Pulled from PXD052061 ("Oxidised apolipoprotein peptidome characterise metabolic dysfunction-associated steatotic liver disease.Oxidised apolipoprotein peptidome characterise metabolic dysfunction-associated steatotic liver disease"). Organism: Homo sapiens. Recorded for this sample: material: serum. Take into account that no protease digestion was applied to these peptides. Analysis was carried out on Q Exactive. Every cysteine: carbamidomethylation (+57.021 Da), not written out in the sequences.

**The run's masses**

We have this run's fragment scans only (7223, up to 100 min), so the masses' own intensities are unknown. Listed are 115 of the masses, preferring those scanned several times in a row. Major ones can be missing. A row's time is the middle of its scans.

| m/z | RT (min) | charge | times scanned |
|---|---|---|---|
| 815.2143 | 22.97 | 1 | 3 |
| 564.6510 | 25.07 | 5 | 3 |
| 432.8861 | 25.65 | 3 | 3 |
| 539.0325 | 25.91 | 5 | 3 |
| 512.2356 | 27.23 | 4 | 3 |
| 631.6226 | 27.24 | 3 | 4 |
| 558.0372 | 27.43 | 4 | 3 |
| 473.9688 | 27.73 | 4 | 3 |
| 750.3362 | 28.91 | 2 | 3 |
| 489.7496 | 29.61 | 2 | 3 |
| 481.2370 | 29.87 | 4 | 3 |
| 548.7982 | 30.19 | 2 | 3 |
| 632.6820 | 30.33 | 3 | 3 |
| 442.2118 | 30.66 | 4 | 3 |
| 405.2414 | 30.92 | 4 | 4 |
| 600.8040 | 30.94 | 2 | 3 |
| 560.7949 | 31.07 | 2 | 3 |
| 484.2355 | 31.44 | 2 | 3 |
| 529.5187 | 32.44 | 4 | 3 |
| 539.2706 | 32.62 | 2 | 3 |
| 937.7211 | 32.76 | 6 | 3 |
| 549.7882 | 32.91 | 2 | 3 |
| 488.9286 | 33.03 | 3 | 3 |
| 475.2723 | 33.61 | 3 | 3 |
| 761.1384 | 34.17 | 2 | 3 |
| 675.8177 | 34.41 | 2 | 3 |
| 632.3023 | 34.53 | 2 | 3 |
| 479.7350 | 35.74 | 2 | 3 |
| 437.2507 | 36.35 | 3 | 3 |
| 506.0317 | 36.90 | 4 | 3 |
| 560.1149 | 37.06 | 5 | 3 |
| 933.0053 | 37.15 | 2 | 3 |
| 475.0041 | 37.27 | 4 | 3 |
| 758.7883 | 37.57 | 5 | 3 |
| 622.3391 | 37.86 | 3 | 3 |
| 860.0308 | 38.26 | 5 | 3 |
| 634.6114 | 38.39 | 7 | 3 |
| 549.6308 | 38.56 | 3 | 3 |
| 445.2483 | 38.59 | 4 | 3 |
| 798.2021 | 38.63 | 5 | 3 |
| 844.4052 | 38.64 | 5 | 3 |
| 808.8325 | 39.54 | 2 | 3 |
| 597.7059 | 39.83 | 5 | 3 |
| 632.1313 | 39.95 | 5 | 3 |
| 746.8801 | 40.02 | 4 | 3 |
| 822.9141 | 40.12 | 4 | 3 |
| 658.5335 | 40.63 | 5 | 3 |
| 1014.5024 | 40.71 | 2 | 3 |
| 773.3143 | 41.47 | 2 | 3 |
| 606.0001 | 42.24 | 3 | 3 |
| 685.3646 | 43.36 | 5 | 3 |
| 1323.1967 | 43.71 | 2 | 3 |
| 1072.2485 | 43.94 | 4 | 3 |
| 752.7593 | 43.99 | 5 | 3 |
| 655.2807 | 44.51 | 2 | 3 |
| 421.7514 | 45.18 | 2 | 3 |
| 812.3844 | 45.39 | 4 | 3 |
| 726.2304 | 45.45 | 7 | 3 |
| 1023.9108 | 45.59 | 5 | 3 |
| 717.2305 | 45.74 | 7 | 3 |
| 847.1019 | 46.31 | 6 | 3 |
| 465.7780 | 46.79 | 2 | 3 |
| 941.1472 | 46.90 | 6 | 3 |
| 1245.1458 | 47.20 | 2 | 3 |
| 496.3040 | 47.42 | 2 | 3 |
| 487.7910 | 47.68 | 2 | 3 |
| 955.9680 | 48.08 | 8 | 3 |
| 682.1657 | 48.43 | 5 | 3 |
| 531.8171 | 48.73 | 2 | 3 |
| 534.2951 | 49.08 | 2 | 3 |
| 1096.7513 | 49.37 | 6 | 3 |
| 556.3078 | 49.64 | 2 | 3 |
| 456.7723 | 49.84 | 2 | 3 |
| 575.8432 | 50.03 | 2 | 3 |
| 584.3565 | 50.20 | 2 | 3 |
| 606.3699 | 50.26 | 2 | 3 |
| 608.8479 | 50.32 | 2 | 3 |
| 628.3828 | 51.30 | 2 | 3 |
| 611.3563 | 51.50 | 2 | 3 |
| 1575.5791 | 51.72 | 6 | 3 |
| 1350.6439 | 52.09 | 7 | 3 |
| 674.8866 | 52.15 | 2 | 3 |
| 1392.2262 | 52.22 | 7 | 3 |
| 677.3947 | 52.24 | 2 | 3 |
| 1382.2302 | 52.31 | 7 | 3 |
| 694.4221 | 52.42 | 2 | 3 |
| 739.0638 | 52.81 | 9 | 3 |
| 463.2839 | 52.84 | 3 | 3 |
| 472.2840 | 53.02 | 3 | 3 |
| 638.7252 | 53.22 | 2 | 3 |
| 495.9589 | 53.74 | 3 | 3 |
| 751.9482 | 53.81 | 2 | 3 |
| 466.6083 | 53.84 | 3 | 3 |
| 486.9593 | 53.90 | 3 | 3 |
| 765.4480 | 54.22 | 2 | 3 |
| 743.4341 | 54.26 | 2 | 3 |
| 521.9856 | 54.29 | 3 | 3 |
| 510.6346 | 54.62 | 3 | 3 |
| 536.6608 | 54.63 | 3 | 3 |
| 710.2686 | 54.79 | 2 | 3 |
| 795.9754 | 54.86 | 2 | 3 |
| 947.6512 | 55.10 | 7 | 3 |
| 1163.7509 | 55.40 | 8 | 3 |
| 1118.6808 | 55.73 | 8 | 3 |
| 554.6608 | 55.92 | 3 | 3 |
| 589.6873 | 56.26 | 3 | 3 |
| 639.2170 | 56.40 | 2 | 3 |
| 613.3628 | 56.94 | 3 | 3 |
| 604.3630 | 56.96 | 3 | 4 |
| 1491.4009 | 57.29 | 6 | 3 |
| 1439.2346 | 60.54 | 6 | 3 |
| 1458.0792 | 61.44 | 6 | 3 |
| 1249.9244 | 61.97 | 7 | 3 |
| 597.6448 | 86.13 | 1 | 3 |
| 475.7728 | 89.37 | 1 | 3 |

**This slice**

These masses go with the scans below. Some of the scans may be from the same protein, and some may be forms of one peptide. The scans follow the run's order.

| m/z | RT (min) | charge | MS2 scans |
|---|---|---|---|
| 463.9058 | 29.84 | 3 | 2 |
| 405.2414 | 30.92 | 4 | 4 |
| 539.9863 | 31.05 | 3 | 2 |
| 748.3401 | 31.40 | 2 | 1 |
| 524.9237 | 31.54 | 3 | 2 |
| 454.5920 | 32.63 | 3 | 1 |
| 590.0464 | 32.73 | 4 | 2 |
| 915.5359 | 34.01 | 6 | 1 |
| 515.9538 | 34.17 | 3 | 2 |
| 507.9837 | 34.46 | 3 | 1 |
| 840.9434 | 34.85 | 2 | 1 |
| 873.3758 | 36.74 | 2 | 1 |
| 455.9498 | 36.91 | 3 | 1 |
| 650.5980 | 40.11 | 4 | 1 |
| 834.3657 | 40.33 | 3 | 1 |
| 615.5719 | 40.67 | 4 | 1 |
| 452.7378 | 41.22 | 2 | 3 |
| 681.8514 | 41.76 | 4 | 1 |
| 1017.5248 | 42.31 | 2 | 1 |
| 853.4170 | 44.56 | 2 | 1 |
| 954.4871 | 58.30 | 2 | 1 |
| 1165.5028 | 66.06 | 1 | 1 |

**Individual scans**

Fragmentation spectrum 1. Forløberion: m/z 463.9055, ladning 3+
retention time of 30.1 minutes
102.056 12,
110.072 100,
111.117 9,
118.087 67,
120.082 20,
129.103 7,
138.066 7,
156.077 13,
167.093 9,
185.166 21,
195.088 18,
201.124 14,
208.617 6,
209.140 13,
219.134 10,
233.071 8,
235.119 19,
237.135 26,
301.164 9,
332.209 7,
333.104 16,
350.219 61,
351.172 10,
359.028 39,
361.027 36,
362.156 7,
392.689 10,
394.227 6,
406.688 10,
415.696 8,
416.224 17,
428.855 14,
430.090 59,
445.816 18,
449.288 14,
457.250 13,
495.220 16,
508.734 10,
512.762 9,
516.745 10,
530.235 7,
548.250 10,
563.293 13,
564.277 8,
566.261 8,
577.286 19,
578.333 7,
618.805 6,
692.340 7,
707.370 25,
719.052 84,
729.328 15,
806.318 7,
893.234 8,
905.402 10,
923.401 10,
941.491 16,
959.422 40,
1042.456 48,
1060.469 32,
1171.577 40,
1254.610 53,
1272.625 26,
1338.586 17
Labelled peaks:
- imm(E), 102.06
- imm(H), 110.07
- y(1), 118.09
- a(2), 185.17
- y(2)-H2O, 201.12
- y(2), 219.13
- b(3)-H2O, 332.21
- b(3), 350.22
- y(7)++, 406.69
- b(4), 449.29
- HVEE internal, 495.22
- b(9)-H2O++, 512.76
- PHTET internal, 566.26
- b(10)-H2O++, 577.29
- b(5), 578.33
- b(6), 707.37
- y(8)-H2O, 923.40
- b(8), 941.49
- b(10), 1171.58
- b(11)-H2O, 1254.61
- b(11), 1272.63
Possible sequences:
- LVHVEEPHTETV | near certain

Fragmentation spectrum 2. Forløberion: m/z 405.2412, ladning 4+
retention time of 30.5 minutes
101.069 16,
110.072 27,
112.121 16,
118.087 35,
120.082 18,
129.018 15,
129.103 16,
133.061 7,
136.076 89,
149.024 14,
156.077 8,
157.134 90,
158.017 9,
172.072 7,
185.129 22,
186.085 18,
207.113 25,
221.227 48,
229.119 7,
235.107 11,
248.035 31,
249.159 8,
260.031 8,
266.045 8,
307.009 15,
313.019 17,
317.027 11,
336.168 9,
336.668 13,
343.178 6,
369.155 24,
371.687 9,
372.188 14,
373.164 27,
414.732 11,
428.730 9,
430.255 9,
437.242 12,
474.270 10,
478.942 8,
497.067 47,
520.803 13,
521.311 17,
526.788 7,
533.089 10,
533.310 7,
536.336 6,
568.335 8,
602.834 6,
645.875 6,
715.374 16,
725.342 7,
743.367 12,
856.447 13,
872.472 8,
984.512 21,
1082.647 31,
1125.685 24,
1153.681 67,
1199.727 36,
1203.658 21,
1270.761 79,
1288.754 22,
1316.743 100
Labelled peaks:
- y(1), 118.09
- imm(Y), 136.08
- a(2), 157.13
- b(2), 185.13
- y(11)++, 536.34
- y(12), 1199.73
- y(13), 1270.76
Possible sequences:
- ALYAQARAKGKTAGLV | very likely

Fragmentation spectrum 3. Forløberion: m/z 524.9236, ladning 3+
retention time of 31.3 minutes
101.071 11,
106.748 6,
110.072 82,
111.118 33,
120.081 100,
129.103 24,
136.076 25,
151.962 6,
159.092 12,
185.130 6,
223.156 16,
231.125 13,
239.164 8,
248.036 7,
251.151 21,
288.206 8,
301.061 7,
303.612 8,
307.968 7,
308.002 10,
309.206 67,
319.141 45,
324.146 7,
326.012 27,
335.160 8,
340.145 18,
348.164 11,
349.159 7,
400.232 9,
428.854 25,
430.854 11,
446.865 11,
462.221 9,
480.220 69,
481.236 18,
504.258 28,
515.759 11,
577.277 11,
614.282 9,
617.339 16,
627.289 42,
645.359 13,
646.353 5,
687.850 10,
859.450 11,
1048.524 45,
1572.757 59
Labelled peaks:
- imm(Q), 101.07
- imm(H), 110.07
- imm(F), 120.08
- imm(Y), 136.08
- a(2), 223.16
- b(2), 251.15
- y(2), 319.14
- b(3)-H2O, 348.16
- b(4), 480.22
- y(4), 504.26
- y(5), 617.34
- b(5), 627.29
- y(7), 859.45
- p, 1572.76
Possible sequences:
- HLDNFSNQIGKHY | near certain

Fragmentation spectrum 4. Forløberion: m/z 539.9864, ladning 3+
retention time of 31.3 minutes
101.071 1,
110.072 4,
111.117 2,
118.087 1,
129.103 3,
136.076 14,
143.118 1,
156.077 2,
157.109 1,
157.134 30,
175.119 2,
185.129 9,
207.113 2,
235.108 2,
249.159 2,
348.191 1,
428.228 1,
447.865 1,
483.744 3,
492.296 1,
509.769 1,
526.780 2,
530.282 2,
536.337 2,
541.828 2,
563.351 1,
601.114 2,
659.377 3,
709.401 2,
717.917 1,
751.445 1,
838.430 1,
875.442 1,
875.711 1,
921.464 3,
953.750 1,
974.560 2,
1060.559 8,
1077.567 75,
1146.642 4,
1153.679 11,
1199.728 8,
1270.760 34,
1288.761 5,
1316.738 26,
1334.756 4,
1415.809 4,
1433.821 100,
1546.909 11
The same neutral mass as scan 2, at another charge. Recurring here: scan 2's b(2), y(1), y(11)++, y(12) and y(13).
Labelled peaks:
- imm(Q), 101.07
- y(1), 118.09
- imm(Y), 136.08
- a(2), 157.13
- b(2), 185.13
- YA-CO internal, 207.11
- YA internal, 235.11
- b(3), 348.19
- y(11)++, 536.34
- y(12), 1199.73
- y(13), 1270.76
- y(14)-H2O, 1415.81
- y(14), 1433.82
- y(15), 1546.91
Possible sequences:
- ALYAQARAKGKTAGLV | very likely

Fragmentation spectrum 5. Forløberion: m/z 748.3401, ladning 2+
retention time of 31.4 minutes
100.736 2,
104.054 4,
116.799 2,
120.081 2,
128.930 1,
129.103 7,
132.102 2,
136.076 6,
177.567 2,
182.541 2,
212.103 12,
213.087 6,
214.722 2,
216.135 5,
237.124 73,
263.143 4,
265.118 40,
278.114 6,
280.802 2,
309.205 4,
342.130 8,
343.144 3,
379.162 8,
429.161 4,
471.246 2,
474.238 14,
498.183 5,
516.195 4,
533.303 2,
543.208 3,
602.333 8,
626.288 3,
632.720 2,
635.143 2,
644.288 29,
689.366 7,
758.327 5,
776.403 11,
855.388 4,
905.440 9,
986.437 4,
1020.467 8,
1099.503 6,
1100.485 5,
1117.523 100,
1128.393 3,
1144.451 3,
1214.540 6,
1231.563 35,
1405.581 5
Labelled peaks:
- imm(M), 104.05
- y(1), 132.10
- imm(Y), 136.08
- NP internal, 212.10
- PD internal, 213.09
- SK internal, 216.14
- a(2), 237.12
- y(2), 263.14
- b(2), 265.12
- YN internal, 278.11
- PDE internal, 342.13
- PNM internal, 343.14
- b(3), 379.16
- PDES internal, 429.16
- y(4), 474.24
- PDESS internal, 516.20
- y(5), 602.33
- PDESSK internal, 644.29
- y(6), 689.37
- y(7), 776.40
- y(8), 905.44
- y(9), 1020.47
- y(10)-H2O, 1099.50
- y(10)-NH3, 1100.49
- y(10), 1117.52
- y(11)-NH3, 1214.54
- y(11), 1231.56
Possible sequences:
- TYNPDESSKPNMI | near certain

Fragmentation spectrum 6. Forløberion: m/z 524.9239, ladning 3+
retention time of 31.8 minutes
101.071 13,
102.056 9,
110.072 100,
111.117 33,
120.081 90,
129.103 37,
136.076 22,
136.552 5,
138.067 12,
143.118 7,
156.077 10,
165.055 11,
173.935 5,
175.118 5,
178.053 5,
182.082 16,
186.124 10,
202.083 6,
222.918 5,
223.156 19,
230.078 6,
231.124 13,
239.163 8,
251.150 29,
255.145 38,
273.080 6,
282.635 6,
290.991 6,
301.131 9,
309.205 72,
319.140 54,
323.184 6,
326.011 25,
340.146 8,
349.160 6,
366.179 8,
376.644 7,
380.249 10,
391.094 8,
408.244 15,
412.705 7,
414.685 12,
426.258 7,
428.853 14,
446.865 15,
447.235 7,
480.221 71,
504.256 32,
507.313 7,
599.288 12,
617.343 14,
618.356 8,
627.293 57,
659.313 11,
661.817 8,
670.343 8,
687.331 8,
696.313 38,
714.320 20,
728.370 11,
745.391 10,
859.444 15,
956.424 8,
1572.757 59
The same precursor as scan 3. Recurring here: scan 3's b(2), b(4), b(5), y(2), y(4), y(5) and y(7).
Labelled peaks:
- imm(Q), 101.07
- imm(H), 110.07
- imm(F), 120.08
- imm(Y), 136.08
- y(1), 182.08
- GK internal, 186.12
- SN internal, 202.08
- a(2), 223.16
- DN internal, 230.08
- b(2), 251.15
- y(2)-H2O, 301.13
- y(2), 319.14
- GKH internal, 323.18
- b(3), 366.18
- b(7)++, 414.69
- y(3), 447.24
- b(4), 480.22
- y(4), 504.26
- y(5), 617.34
- b(5), 627.29
- y(11)++, 661.82
- b(12)-H2O++, 687.33
- b(6)-H2O, 696.31
- b(6), 714.32
- y(6)-NH3, 728.37
- y(6), 745.39
- y(7), 859.44
- b(8), 956.42
- p, 1572.76
Possible sequences:
- HLDNFSNQIGKHY | near certain

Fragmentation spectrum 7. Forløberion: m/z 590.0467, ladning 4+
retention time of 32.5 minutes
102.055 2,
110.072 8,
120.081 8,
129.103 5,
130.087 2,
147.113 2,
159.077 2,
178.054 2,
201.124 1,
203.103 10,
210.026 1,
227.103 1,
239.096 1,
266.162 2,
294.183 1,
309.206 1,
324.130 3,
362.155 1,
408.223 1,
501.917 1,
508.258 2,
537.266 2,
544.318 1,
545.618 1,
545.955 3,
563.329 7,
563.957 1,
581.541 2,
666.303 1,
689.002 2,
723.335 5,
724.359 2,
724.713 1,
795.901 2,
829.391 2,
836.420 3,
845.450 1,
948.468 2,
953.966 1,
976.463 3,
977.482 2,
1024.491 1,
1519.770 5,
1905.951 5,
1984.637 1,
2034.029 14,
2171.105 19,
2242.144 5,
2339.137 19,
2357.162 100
Labelled peaks:
- imm(E), 102.06
- imm(H), 110.07
- imm(F), 120.08
- y(1)-H2O, 129.10
- y(1)-NH3, 130.09
- y(1), 147.11
- a(2), 159.08
- y(2), 294.18
- b(3), 324.13
- y(3), 408.22
- y(4), 537.27
- b(14)+++, 545.62
- b(14)+++ 13C, 545.96
- y(14)+++, 563.96
- y(5), 666.30
- y(6), 723.34
- y(18)+++, 724.36
- y(13)++, 795.90
- y(7), 836.42
- y(14)++, 845.45
- y(12), 1519.77
- y(16), 1905.95
- y(17), 2034.03
- y(18), 2171.11
- y(19), 2242.14
- p, 2357.16
Possible sequences:
- DAHKSEVAHRFKDLGEENFK | near certain

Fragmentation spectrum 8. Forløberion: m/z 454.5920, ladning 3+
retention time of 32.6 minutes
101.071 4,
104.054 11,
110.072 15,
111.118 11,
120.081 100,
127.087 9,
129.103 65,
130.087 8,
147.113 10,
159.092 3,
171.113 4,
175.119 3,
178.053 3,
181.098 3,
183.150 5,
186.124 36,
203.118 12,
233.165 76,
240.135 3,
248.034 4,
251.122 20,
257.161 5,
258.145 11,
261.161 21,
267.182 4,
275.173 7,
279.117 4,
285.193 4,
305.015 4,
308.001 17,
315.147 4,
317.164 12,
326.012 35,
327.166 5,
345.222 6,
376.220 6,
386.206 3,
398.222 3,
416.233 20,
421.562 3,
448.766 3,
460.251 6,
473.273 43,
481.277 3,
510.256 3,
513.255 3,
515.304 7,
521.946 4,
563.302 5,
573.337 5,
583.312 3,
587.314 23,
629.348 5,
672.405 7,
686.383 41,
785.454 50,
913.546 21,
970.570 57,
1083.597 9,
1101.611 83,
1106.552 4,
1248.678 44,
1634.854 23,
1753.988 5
Labelled peaks:
- imm(Q), 101.07
- imm(M), 104.05
- imm(F), 120.08
- y(1)-H2O, 129.10
- y(1)-NH3, 130.09
- y(1), 147.11
- GK internal, 186.12
- a(2), 233.17
- FM-CO internal, 251.12
- y(2)-H2O, 257.16
- y(2)-NH3, 258.15
- b(2), 261.16
- y(2), 275.17
- FM internal, 279.12
- GKV internal, 285.19
- MGK internal, 317.16
- PTQ internal, 327.17
- y(3), 376.22
- MGKV internal, 416.23
- y(8)-NH3++, 448.77
- y(4), 473.27
- y(5), 587.31
- y(6), 686.38
- y(7), 785.45
- y(8), 913.55
- y(9), 970.57
- y(10)-H2O, 1083.60
- y(10), 1101.61
- y(11), 1248.68
Possible sequences:
- LFMGKVVNPTQK | near certain

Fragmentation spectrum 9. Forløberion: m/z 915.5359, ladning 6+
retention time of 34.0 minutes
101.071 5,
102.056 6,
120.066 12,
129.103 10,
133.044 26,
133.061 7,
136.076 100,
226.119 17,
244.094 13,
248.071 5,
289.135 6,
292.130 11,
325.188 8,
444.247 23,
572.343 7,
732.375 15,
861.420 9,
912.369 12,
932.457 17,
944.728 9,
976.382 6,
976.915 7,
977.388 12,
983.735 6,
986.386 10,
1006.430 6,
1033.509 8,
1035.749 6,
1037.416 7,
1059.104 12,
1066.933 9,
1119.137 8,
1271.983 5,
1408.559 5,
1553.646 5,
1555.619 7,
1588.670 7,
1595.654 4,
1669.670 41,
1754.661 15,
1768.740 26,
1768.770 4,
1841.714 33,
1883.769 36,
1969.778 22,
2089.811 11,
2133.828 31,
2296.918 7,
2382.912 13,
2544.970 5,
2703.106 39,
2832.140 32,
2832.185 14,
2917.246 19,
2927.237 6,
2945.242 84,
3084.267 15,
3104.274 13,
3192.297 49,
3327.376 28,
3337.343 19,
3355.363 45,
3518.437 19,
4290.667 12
Labelled peaks: no ion series assigned
Possible sequences: no peptide assigned

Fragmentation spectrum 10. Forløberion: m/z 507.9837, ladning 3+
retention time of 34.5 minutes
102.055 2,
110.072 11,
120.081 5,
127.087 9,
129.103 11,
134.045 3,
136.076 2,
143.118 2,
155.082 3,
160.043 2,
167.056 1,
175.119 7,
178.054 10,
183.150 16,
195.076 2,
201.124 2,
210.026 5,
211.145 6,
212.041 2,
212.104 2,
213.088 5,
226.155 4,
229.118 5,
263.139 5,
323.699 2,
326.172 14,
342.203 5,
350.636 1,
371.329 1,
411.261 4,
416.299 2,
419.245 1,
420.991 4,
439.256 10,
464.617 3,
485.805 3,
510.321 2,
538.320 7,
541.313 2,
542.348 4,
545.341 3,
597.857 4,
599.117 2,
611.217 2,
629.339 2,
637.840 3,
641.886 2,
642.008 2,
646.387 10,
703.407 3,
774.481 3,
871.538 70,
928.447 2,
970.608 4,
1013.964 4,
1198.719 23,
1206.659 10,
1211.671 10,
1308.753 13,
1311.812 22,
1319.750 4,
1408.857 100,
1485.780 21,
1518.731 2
Labelled peaks:
- imm(E), 102.06
- y(1), 175.12
- a(2), 183.15
- LD-CO internal, 201.12
- b(2), 211.15
- PK internal, 226.16
- LD internal, 229.12
- y(5)++, 323.70
- PLD internal, 326.17
- LDL internal, 342.20
- a(4), 411.26
- y(3), 416.30
- b(4), 439.26
- y(8)++, 485.81
- y(9)++, 542.35
- y(4), 545.34
- y(5), 646.39
- y(6), 774.48
- y(7), 871.54
- y(8), 970.61
- y(10), 1198.72
- y(11), 1311.81
- y(12), 1408.86
Possible sequences:
- IPLDLVPKTEIKR | near certain

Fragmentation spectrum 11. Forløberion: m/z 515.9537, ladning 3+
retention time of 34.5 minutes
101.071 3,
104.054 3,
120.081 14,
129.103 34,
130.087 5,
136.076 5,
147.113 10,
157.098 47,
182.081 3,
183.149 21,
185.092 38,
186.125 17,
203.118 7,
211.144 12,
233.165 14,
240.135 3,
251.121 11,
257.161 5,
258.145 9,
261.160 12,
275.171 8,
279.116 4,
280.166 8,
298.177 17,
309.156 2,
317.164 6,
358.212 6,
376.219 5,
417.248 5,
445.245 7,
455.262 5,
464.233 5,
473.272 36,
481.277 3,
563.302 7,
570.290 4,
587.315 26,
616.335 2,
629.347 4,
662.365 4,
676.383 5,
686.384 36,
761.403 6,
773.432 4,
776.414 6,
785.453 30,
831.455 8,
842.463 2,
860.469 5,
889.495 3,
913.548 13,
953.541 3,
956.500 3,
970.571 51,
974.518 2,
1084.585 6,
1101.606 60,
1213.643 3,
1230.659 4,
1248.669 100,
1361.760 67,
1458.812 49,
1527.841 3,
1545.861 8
Relative to scan 8, the neutral mass is about 184.09 Da heavier. Recurring here: scan 8's y(4), y(5), y(6), y(7), y(8), y(9), y(10) and y(11). Moved by the same mass: scan 8's b(2) to 445.25 (b(4) here).
Labelled peaks:
- imm(Q), 101.07
- imm(M), 104.05
- imm(F), 120.08
- y(1)-H2O, 129.10
- y(1)-NH3, 130.09
- y(1), 147.11
- a(2), 157.10
- PL-CO internal, 183.15
- b(2), 185.09
- GK internal, 186.13
- PL internal, 211.14
- LF-CO internal, 233.17
- FM-CO internal, 251.12
- y(2)-H2O, 257.16
- y(2)-NH3, 258.15
- LF internal, 261.16
- y(2), 275.17
- FM internal, 279.12
- b(3)-H2O, 280.17
- b(3), 298.18
- MGK internal, 317.16
- y(3)-H2O, 358.21
- y(3), 376.22
- a(4), 417.25
- b(4), 445.25
- y(4)-H2O, 455.26
- FMGK internal, 464.23
- y(4), 473.27
- y(5)-NH3, 570.29
- y(5), 587.32
- y(11)-NH3++, 616.34
- y(6), 686.38
- b(7), 761.40
- p++, 773.43
- y(7), 785.45
- b(8)-H2O, 842.46
- b(8), 860.47
- y(8), 913.55
- y(9)-NH3, 953.54
- y(9), 970.57
- y(10)-NH3, 1084.59
- y(10), 1101.61
- y(11)-H2O, 1230.66
- y(11), 1248.67
- y(12), 1361.76
- y(13), 1458.81
Possible sequences:
- SPLFMGKVVNPTQK | near certain

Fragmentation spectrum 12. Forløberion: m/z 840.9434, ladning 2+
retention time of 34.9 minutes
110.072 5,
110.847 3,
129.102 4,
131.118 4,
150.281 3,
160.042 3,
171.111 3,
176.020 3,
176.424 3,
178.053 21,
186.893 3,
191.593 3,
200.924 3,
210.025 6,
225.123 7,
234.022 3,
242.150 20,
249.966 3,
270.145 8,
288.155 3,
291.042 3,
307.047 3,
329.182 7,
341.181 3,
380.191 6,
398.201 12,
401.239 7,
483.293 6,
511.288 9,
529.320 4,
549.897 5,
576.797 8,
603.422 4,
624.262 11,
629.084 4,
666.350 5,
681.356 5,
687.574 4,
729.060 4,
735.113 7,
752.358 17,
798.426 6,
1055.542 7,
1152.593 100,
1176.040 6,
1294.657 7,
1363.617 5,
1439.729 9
Labelled peaks:
- b(2)-NH3, 225.12
- b(2), 242.15
- SSL-H2O internal, 270.15
- SSL internal, 288.16
- b(3), 329.18
- PDK internal, 341.18
- b(4)-H2O, 398.20
- y(4), 401.24
- b(5)-H2O, 511.29
- y(12)++, 576.80
- b(7)-NH3, 666.35
- y(8), 798.43
- y(11), 1055.54
- y(12), 1152.59
- y(15), 1439.73
Possible sequences:
- LQSSLPGAEGPDKPSVV | very likely

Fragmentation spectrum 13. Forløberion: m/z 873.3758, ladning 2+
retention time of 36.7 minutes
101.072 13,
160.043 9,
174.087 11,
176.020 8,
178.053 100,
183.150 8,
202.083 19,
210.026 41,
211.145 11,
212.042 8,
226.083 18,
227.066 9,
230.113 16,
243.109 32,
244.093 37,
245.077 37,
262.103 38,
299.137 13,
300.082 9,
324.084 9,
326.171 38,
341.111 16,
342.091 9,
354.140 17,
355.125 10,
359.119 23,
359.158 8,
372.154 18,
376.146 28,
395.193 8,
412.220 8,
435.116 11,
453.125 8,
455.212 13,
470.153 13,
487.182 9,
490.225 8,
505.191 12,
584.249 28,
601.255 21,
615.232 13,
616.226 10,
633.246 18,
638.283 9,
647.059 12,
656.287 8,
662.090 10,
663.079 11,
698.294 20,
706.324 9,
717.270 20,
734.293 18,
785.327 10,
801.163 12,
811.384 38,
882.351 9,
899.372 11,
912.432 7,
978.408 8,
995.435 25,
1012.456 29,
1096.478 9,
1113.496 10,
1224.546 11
Labelled peaks:
- imm(Q), 101.07
- a(2), 174.09
- PL-CO internal, 183.15
- b(2), 202.08
- PL internal, 211.15
- TQ internal, 230.11
- NQ internal, 243.11
- y(2)-H2O, 244.09
- y(2)-NH3, 245.08
- y(2), 262.10
- b(3), 299.14
- PLD internal, 326.17
- QEN-H2O internal, 354.14
- y(3)-NH3, 359.12
- TQE internal, 359.16
- QEN internal, 372.15
- y(3), 376.15
- b(4)-NH3, 395.19
- b(4), 412.22
- PLDE internal, 455.21
- y(4)-H2O, 487.18
- y(4), 505.19
- y(5)-H2O, 615.23
- y(5)-NH3, 616.23
- y(5), 633.25
- b(6)-H2O, 638.28
- b(6), 656.29
- PLDEEN internal, 698.29
- y(6)-NH3, 717.27
- y(6), 734.29
- b(7), 785.33
- b(8)-NH3, 882.35
- b(8), 899.37
- b(9)-NH3, 995.44
- b(9), 1012.46
- b(10)-NH3, 1096.48
- b(10), 1113.50
- b(11)-NH3, 1224.55
Possible sequences:
- NSPLDEENLTQENQD | near certain

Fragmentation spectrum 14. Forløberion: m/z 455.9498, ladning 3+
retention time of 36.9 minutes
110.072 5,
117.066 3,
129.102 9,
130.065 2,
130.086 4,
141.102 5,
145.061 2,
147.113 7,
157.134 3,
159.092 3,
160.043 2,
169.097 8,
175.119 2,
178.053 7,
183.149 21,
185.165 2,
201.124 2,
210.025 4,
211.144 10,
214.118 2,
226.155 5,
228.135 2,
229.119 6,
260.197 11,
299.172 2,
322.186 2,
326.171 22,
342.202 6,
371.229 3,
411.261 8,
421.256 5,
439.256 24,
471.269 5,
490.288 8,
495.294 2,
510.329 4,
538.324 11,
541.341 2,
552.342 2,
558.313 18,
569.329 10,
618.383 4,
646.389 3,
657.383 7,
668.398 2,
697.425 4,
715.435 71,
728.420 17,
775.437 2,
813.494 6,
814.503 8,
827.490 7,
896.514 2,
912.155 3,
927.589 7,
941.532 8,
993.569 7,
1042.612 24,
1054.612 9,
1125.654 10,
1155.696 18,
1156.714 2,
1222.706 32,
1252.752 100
Against scan 10, the neutral mass is about 156.10 Da lighter. Shared peaks include that scan's b(2) and b(4). Moved by the same mass: that scan's y(3) to 260.20 (y(2) here), y(5) to 490.29 (y(4) here), y(6) to 618.38 (y(5) here), y(7) to 715.44 (y(6) here), y(8) to 814.50 (y(7) here).
Labelled peaks:
- y(1)-H2O, 129.10
- y(1)-NH3, 130.09
- y(1), 147.11
- a(2), 183.15
- LD-CO internal, 201.12
- b(2), 211.14
- PK internal, 226.16
- LD internal, 229.12
- y(2), 260.20
- PLD internal, 326.17
- LDL internal, 342.20
- y(3)-H2O, 371.23
- a(4), 411.26
- b(4), 439.26
- y(4), 490.29
- PLDLV internal, 538.32
- b(5), 552.34
- PKTEI internal, 569.33
- y(5), 618.38
- y(6)-H2O, 697.43
- y(6), 715.44
- y(7), 814.50
- y(8), 927.59
- y(9), 1042.61
- y(10), 1155.70
- y(11), 1252.75
Possible sequences:
- IPLDLVPKTEIK | near certain

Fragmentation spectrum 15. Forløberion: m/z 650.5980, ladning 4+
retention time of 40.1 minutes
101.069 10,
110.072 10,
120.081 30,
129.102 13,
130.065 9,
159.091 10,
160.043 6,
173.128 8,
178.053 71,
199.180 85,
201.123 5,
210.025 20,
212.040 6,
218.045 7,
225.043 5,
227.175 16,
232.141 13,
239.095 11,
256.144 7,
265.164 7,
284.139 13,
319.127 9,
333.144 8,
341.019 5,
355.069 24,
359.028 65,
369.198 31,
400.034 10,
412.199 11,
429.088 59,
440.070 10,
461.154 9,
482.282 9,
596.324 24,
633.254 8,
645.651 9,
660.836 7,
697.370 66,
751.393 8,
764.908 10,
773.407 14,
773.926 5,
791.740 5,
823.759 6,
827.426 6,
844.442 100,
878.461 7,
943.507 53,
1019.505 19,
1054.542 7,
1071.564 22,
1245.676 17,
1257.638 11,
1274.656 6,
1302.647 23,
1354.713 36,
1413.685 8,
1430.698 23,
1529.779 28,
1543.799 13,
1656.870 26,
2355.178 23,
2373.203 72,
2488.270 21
Labelled peaks:
- imm(Q), 101.07
- imm(H), 110.07
- imm(F), 120.08
- imm(W), 159.09
- a(2), 199.18
- b(2), 227.18
- y(2), 232.14
- PW-CO internal, 256.14
- PW internal, 284.14
- y(3), 369.20
- PWQ internal, 412.20
- y(4), 482.28
- y(5), 596.32
- y(6), 697.37
- y(12)++, 751.39
- b(14)++, 764.91
- y(21)+++, 791.74
- y(7), 844.44
- b(16)++, 878.46
- y(8), 943.51
- y(9)-NH3, 1054.54
- y(9), 1071.56
- b(12), 1245.68
- y(10), 1257.64
- y(11), 1354.71
- b(15), 1656.87
- y(21)-H2O, 2355.18
- y(21), 2373.20
Possible sequences:
- IIGGQKAKMGNFPWQVFTNIHGR | near certain

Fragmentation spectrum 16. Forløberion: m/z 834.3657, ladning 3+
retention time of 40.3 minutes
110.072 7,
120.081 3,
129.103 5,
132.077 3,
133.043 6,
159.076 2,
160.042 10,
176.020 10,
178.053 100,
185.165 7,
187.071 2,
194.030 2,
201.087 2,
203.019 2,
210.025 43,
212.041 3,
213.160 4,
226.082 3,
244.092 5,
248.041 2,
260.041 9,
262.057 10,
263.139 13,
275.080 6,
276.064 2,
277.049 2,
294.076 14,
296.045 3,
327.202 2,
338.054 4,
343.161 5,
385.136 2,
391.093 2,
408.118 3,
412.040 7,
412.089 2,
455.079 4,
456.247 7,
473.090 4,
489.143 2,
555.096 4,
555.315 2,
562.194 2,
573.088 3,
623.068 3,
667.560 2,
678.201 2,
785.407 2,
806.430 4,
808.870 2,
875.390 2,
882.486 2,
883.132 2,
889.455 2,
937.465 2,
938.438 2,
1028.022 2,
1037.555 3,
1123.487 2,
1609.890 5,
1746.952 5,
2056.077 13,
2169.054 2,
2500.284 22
Labelled peaks:
- imm(F), 120.08
- imm(C(cam)), 133.04
- a(2), 185.17
- b(2), 213.16
- y(2)-H2O, 276.06
- y(2), 294.08
- b(3), 327.20
- y(3)-NH3, 391.09
- y(3), 408.12
- b(4), 456.25
- b(5), 555.32
- y(6)-NH3, 678.20
- b(7), 785.41
- b(17)-H2O++, 938.44
Possible sequences:
- LVNEVTEFAKTCVADESAENCD | very likely

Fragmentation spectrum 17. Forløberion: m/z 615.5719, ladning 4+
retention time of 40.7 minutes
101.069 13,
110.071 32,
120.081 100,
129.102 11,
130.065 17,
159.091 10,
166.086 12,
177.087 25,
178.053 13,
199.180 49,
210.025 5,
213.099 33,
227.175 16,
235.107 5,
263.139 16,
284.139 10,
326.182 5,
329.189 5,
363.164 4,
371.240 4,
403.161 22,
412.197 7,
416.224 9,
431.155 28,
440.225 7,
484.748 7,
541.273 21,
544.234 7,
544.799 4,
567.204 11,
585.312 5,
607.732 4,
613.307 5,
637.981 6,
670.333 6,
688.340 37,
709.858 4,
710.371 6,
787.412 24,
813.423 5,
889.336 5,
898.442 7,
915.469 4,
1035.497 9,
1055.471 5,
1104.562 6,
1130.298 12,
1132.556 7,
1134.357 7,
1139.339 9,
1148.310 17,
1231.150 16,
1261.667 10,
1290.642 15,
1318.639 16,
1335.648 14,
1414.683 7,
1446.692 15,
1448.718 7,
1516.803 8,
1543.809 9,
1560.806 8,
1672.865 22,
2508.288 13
Labelled peaks:
- imm(Q), 101.07
- imm(H), 110.07
- imm(F), 120.08
- imm(W), 159.09
- a(2), 199.18
- y(2), 213.10
- b(2), 227.18
- PW internal, 284.14
- y(3), 326.18
- FTN internal, 363.16
- PWQ internal, 412.20
- y(4), 440.23
- y(5), 541.27
- y(6)-H2O, 670.33
- y(6), 688.34
- y(7), 787.41
- y(8)-NH3, 898.44
- y(8), 915.47
- b(12), 1261.67
- b(15), 1672.87
Possible sequences:
- IIGGQKAKM(ox)GNFPWQVFTNIHG | very likely

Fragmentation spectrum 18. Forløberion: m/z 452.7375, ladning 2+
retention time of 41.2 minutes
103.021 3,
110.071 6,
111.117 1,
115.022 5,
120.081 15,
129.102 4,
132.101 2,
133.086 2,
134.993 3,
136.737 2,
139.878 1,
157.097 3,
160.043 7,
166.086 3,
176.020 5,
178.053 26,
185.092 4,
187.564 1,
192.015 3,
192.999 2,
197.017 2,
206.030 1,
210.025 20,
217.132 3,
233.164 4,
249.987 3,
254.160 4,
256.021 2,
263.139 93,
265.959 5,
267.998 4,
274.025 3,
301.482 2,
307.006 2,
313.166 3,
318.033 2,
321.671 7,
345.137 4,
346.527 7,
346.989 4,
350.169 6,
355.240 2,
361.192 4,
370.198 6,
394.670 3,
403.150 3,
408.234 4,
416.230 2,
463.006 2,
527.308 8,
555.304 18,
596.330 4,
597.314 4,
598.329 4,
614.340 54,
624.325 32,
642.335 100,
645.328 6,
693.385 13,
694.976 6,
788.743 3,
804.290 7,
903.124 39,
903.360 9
Labelled peaks:
- imm(F), 120.08
- SP-CO internal, 157.10
- y(1), 166.09
- SP internal, 185.09
- b(2), 254.16
- y(2), 263.14
- b(6)++, 321.67
- y(3), 350.17
- b(7)-H2O++, 361.19
- b(7)++, 370.20
- b(4), 408.23
- a(5), 527.31
- b(5), 555.30
- a(6), 614.34
- b(6)-H2O, 624.33
- b(6), 642.34
Possible sequences:
- RPPGFSPF | very likely

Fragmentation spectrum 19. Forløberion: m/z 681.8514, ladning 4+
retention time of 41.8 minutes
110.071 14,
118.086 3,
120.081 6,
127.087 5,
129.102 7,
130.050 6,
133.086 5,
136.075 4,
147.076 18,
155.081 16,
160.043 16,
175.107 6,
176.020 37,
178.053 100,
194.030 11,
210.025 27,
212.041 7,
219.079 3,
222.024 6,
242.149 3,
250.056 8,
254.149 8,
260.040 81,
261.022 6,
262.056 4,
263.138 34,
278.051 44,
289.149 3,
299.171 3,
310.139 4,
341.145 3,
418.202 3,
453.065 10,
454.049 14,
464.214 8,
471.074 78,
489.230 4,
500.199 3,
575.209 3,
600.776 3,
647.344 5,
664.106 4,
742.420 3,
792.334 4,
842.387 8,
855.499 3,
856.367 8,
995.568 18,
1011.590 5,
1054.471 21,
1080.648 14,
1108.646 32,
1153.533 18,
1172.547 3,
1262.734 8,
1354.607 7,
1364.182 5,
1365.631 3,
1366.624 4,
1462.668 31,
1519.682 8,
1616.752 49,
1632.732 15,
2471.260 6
Labelled peaks: no ion series assigned
Possible sequences: none found

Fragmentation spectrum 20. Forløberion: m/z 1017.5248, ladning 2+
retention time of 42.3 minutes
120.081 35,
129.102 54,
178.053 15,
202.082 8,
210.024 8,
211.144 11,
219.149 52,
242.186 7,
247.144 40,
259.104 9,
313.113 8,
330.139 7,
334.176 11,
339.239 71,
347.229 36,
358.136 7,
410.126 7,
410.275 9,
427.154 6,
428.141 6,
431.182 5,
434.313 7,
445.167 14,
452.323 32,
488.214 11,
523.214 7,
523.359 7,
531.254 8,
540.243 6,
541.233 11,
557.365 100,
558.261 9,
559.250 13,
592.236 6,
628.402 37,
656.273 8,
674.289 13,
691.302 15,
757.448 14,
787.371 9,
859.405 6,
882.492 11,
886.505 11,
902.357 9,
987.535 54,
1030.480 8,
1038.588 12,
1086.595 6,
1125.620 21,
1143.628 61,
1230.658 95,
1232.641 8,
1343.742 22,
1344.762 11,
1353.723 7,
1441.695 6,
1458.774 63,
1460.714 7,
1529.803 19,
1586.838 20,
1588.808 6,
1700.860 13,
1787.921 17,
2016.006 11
Labelled peaks:
- imm(F), 120.08
- SN internal, 202.08
- PL internal, 211.14
- a(2), 219.15
- LK internal, 242.19
- b(2), 247.14
- SNG internal, 259.10
- SNGA internal, 330.14
- b(3), 334.18
- PLK internal, 339.24
- y(3), 347.23
- NGAD internal, 358.14
- APLK internal, 410.28
- PLKL internal, 452.32
- b(5)-NH3, 488.21
- y(5), 557.37
- b(6)-H2O, 558.26
- b(6)-NH3, 559.25
- y(6), 628.40
- b(7), 691.30
- y(7), 757.45
- b(8)-NH3, 787.37
- y(9), 987.54
- b(11)-NH3, 1030.48
- y(10), 1086.60
- y(11)-H2O, 1125.62
- y(11), 1143.63
- y(12), 1230.66
- y(13), 1343.74
- y(14), 1458.77
- y(15), 1529.80
- y(16), 1586.84
- y(17), 1700.86
- y(18), 1787.92
Possible sequences:
- VFSNGADLSGVTEEAPLKLS | near certain

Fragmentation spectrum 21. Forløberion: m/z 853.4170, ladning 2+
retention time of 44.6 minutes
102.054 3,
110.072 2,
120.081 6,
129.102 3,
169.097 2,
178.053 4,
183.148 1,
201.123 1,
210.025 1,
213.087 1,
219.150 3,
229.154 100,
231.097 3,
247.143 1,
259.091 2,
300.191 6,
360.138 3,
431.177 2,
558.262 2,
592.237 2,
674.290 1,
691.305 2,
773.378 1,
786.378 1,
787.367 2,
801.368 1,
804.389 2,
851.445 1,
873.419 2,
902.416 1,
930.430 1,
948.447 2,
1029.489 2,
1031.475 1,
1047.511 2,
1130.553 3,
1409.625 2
Compared with scan 20, this peptide measures about 328.22 Da lighter. Shared peaks include that scan's b(2) and b(7). Shifted by that mass: scan 20's y(5) to 229.15 (y(2) here), y(6) to 300.19 (y(3) here), y(14) to 1130.55 (y(11) here).
Labelled peaks:
- imm(E), 102.05
- imm(F), 120.08
- AP internal, 169.10
- LS internal, 201.12
- TE-H2O internal, 213.09
- a(2), 219.15
- y(2), 229.15
- TE internal, 231.10
- b(2), 247.14
- EE internal, 259.09
- y(3), 300.19
- TEE internal, 360.14
- TEEA internal, 431.18
- b(6)-H2O, 558.26
- b(7), 691.31
- b(8)-H2O, 786.38
- b(8)-NH3, 787.37
- b(8), 804.39
- b(9)-H2O, 873.42
- b(10)-H2O, 930.43
- b(10), 948.45
- b(11)-H2O, 1029.49
- b(11), 1047.51
- y(11), 1130.55
Possible sequences:
- VFSNGADLSGVTEEAPL | near certain

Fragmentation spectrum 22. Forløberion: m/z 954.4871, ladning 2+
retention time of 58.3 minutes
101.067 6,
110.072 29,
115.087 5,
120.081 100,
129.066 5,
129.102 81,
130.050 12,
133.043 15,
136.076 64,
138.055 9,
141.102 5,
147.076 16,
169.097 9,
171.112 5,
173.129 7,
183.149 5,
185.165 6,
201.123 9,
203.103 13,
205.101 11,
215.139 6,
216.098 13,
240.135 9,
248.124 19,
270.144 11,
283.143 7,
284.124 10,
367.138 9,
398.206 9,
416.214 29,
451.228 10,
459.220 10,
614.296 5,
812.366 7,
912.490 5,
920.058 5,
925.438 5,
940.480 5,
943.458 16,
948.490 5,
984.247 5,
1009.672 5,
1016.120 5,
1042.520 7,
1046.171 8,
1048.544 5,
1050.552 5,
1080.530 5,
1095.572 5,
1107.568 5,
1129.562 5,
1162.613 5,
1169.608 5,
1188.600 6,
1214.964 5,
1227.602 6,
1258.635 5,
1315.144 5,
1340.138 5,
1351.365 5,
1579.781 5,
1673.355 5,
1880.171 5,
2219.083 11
Labelled peaks: no ion series assigned
Possible sequences: none found

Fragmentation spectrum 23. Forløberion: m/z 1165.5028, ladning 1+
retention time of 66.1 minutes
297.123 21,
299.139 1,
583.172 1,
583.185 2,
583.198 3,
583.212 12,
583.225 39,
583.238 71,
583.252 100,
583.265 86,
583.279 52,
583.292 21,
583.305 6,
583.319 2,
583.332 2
Labelled peaks:
- y(6), 583.24
- b(6), 583.28
Possible sequences:
- (pyro)-QTTTAPTMSASS | toss-up

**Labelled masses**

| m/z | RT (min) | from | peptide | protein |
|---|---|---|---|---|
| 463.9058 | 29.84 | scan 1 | LVHVEEPHTETV | A2M |
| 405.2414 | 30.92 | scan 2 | ALYAQARAKGKTAGLV | ITIH2 |
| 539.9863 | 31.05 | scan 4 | ALYAQARAKGKTAGLV | ITIH2 |
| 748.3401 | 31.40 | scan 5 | TYNPDESSKPNMI | FGG |
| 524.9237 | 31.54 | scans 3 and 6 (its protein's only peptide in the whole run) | HLDNFSNQIGKHY | F5 (rests on one peptide) |
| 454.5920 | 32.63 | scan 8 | LFMGKVVNPTQK | SERPINA1 |
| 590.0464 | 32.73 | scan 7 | DAHKSEVAHRFKDLGEENFK | ALB |
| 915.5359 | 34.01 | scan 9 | unassigned | - |
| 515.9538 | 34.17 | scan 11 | SPLFMGKVVNPTQK | SERPINA1 |
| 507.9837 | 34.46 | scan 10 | IPLDLVPKTEIKR | C5 |
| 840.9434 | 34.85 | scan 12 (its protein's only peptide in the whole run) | LQSSLPGAEGPDKPSVV | PI16 (rests on one peptide) |
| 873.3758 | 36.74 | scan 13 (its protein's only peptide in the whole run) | NSPLDEENLTQENQD | SERPINA3 (rests on one peptide) |
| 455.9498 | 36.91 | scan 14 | IPLDLVPKTEIK | C5 |
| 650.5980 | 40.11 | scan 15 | IIGGQKAKMGNFPWQVFTNIHGR | C1R |
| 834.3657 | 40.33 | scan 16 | LVNEVTEFAKTCVADESAENCD | ALB |
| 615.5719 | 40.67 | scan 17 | IIGGQKAKM(ox)GNFPWQVFTNIHG | C1R |
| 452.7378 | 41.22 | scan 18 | RPPGFSPF | KNG1 |
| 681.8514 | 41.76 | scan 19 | unassigned | - |
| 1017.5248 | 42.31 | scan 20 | VFSNGADLSGVTEEAPLKLS | SERPINA1 |
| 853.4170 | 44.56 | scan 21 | VFSNGADLSGVTEEAPL | SERPINA1 |
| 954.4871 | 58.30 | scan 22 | unassigned | - |
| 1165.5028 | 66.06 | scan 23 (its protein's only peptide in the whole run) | (pyro)-QTTTAPTMSASS (uncertain) | ALPK3, if the peptide is right (rests on one peptide) |

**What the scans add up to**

- Scans 7 and 16: 2 peptides of Albumin (ALB, P02768). These scans cover residues 25-44 and 66-87 of its 609 residues.
- Scans 8, 11, 20 and 21: 4 peptides of Alpha-1-antitrypsin (SERPINA1, P01009). These scans cover residues 335-354 and 405-418 of its 418 residues.
- Scans 10 and 14: 2 peptides of Complement C5 (C5, P01031). These scans cover residues 963-975 of its 1676 residues.
- Scans 15 and 17: 2 peptides of Complement C1r subcomponent (C1R, P00736). These scans cover residues 464-486 of its 705 residues.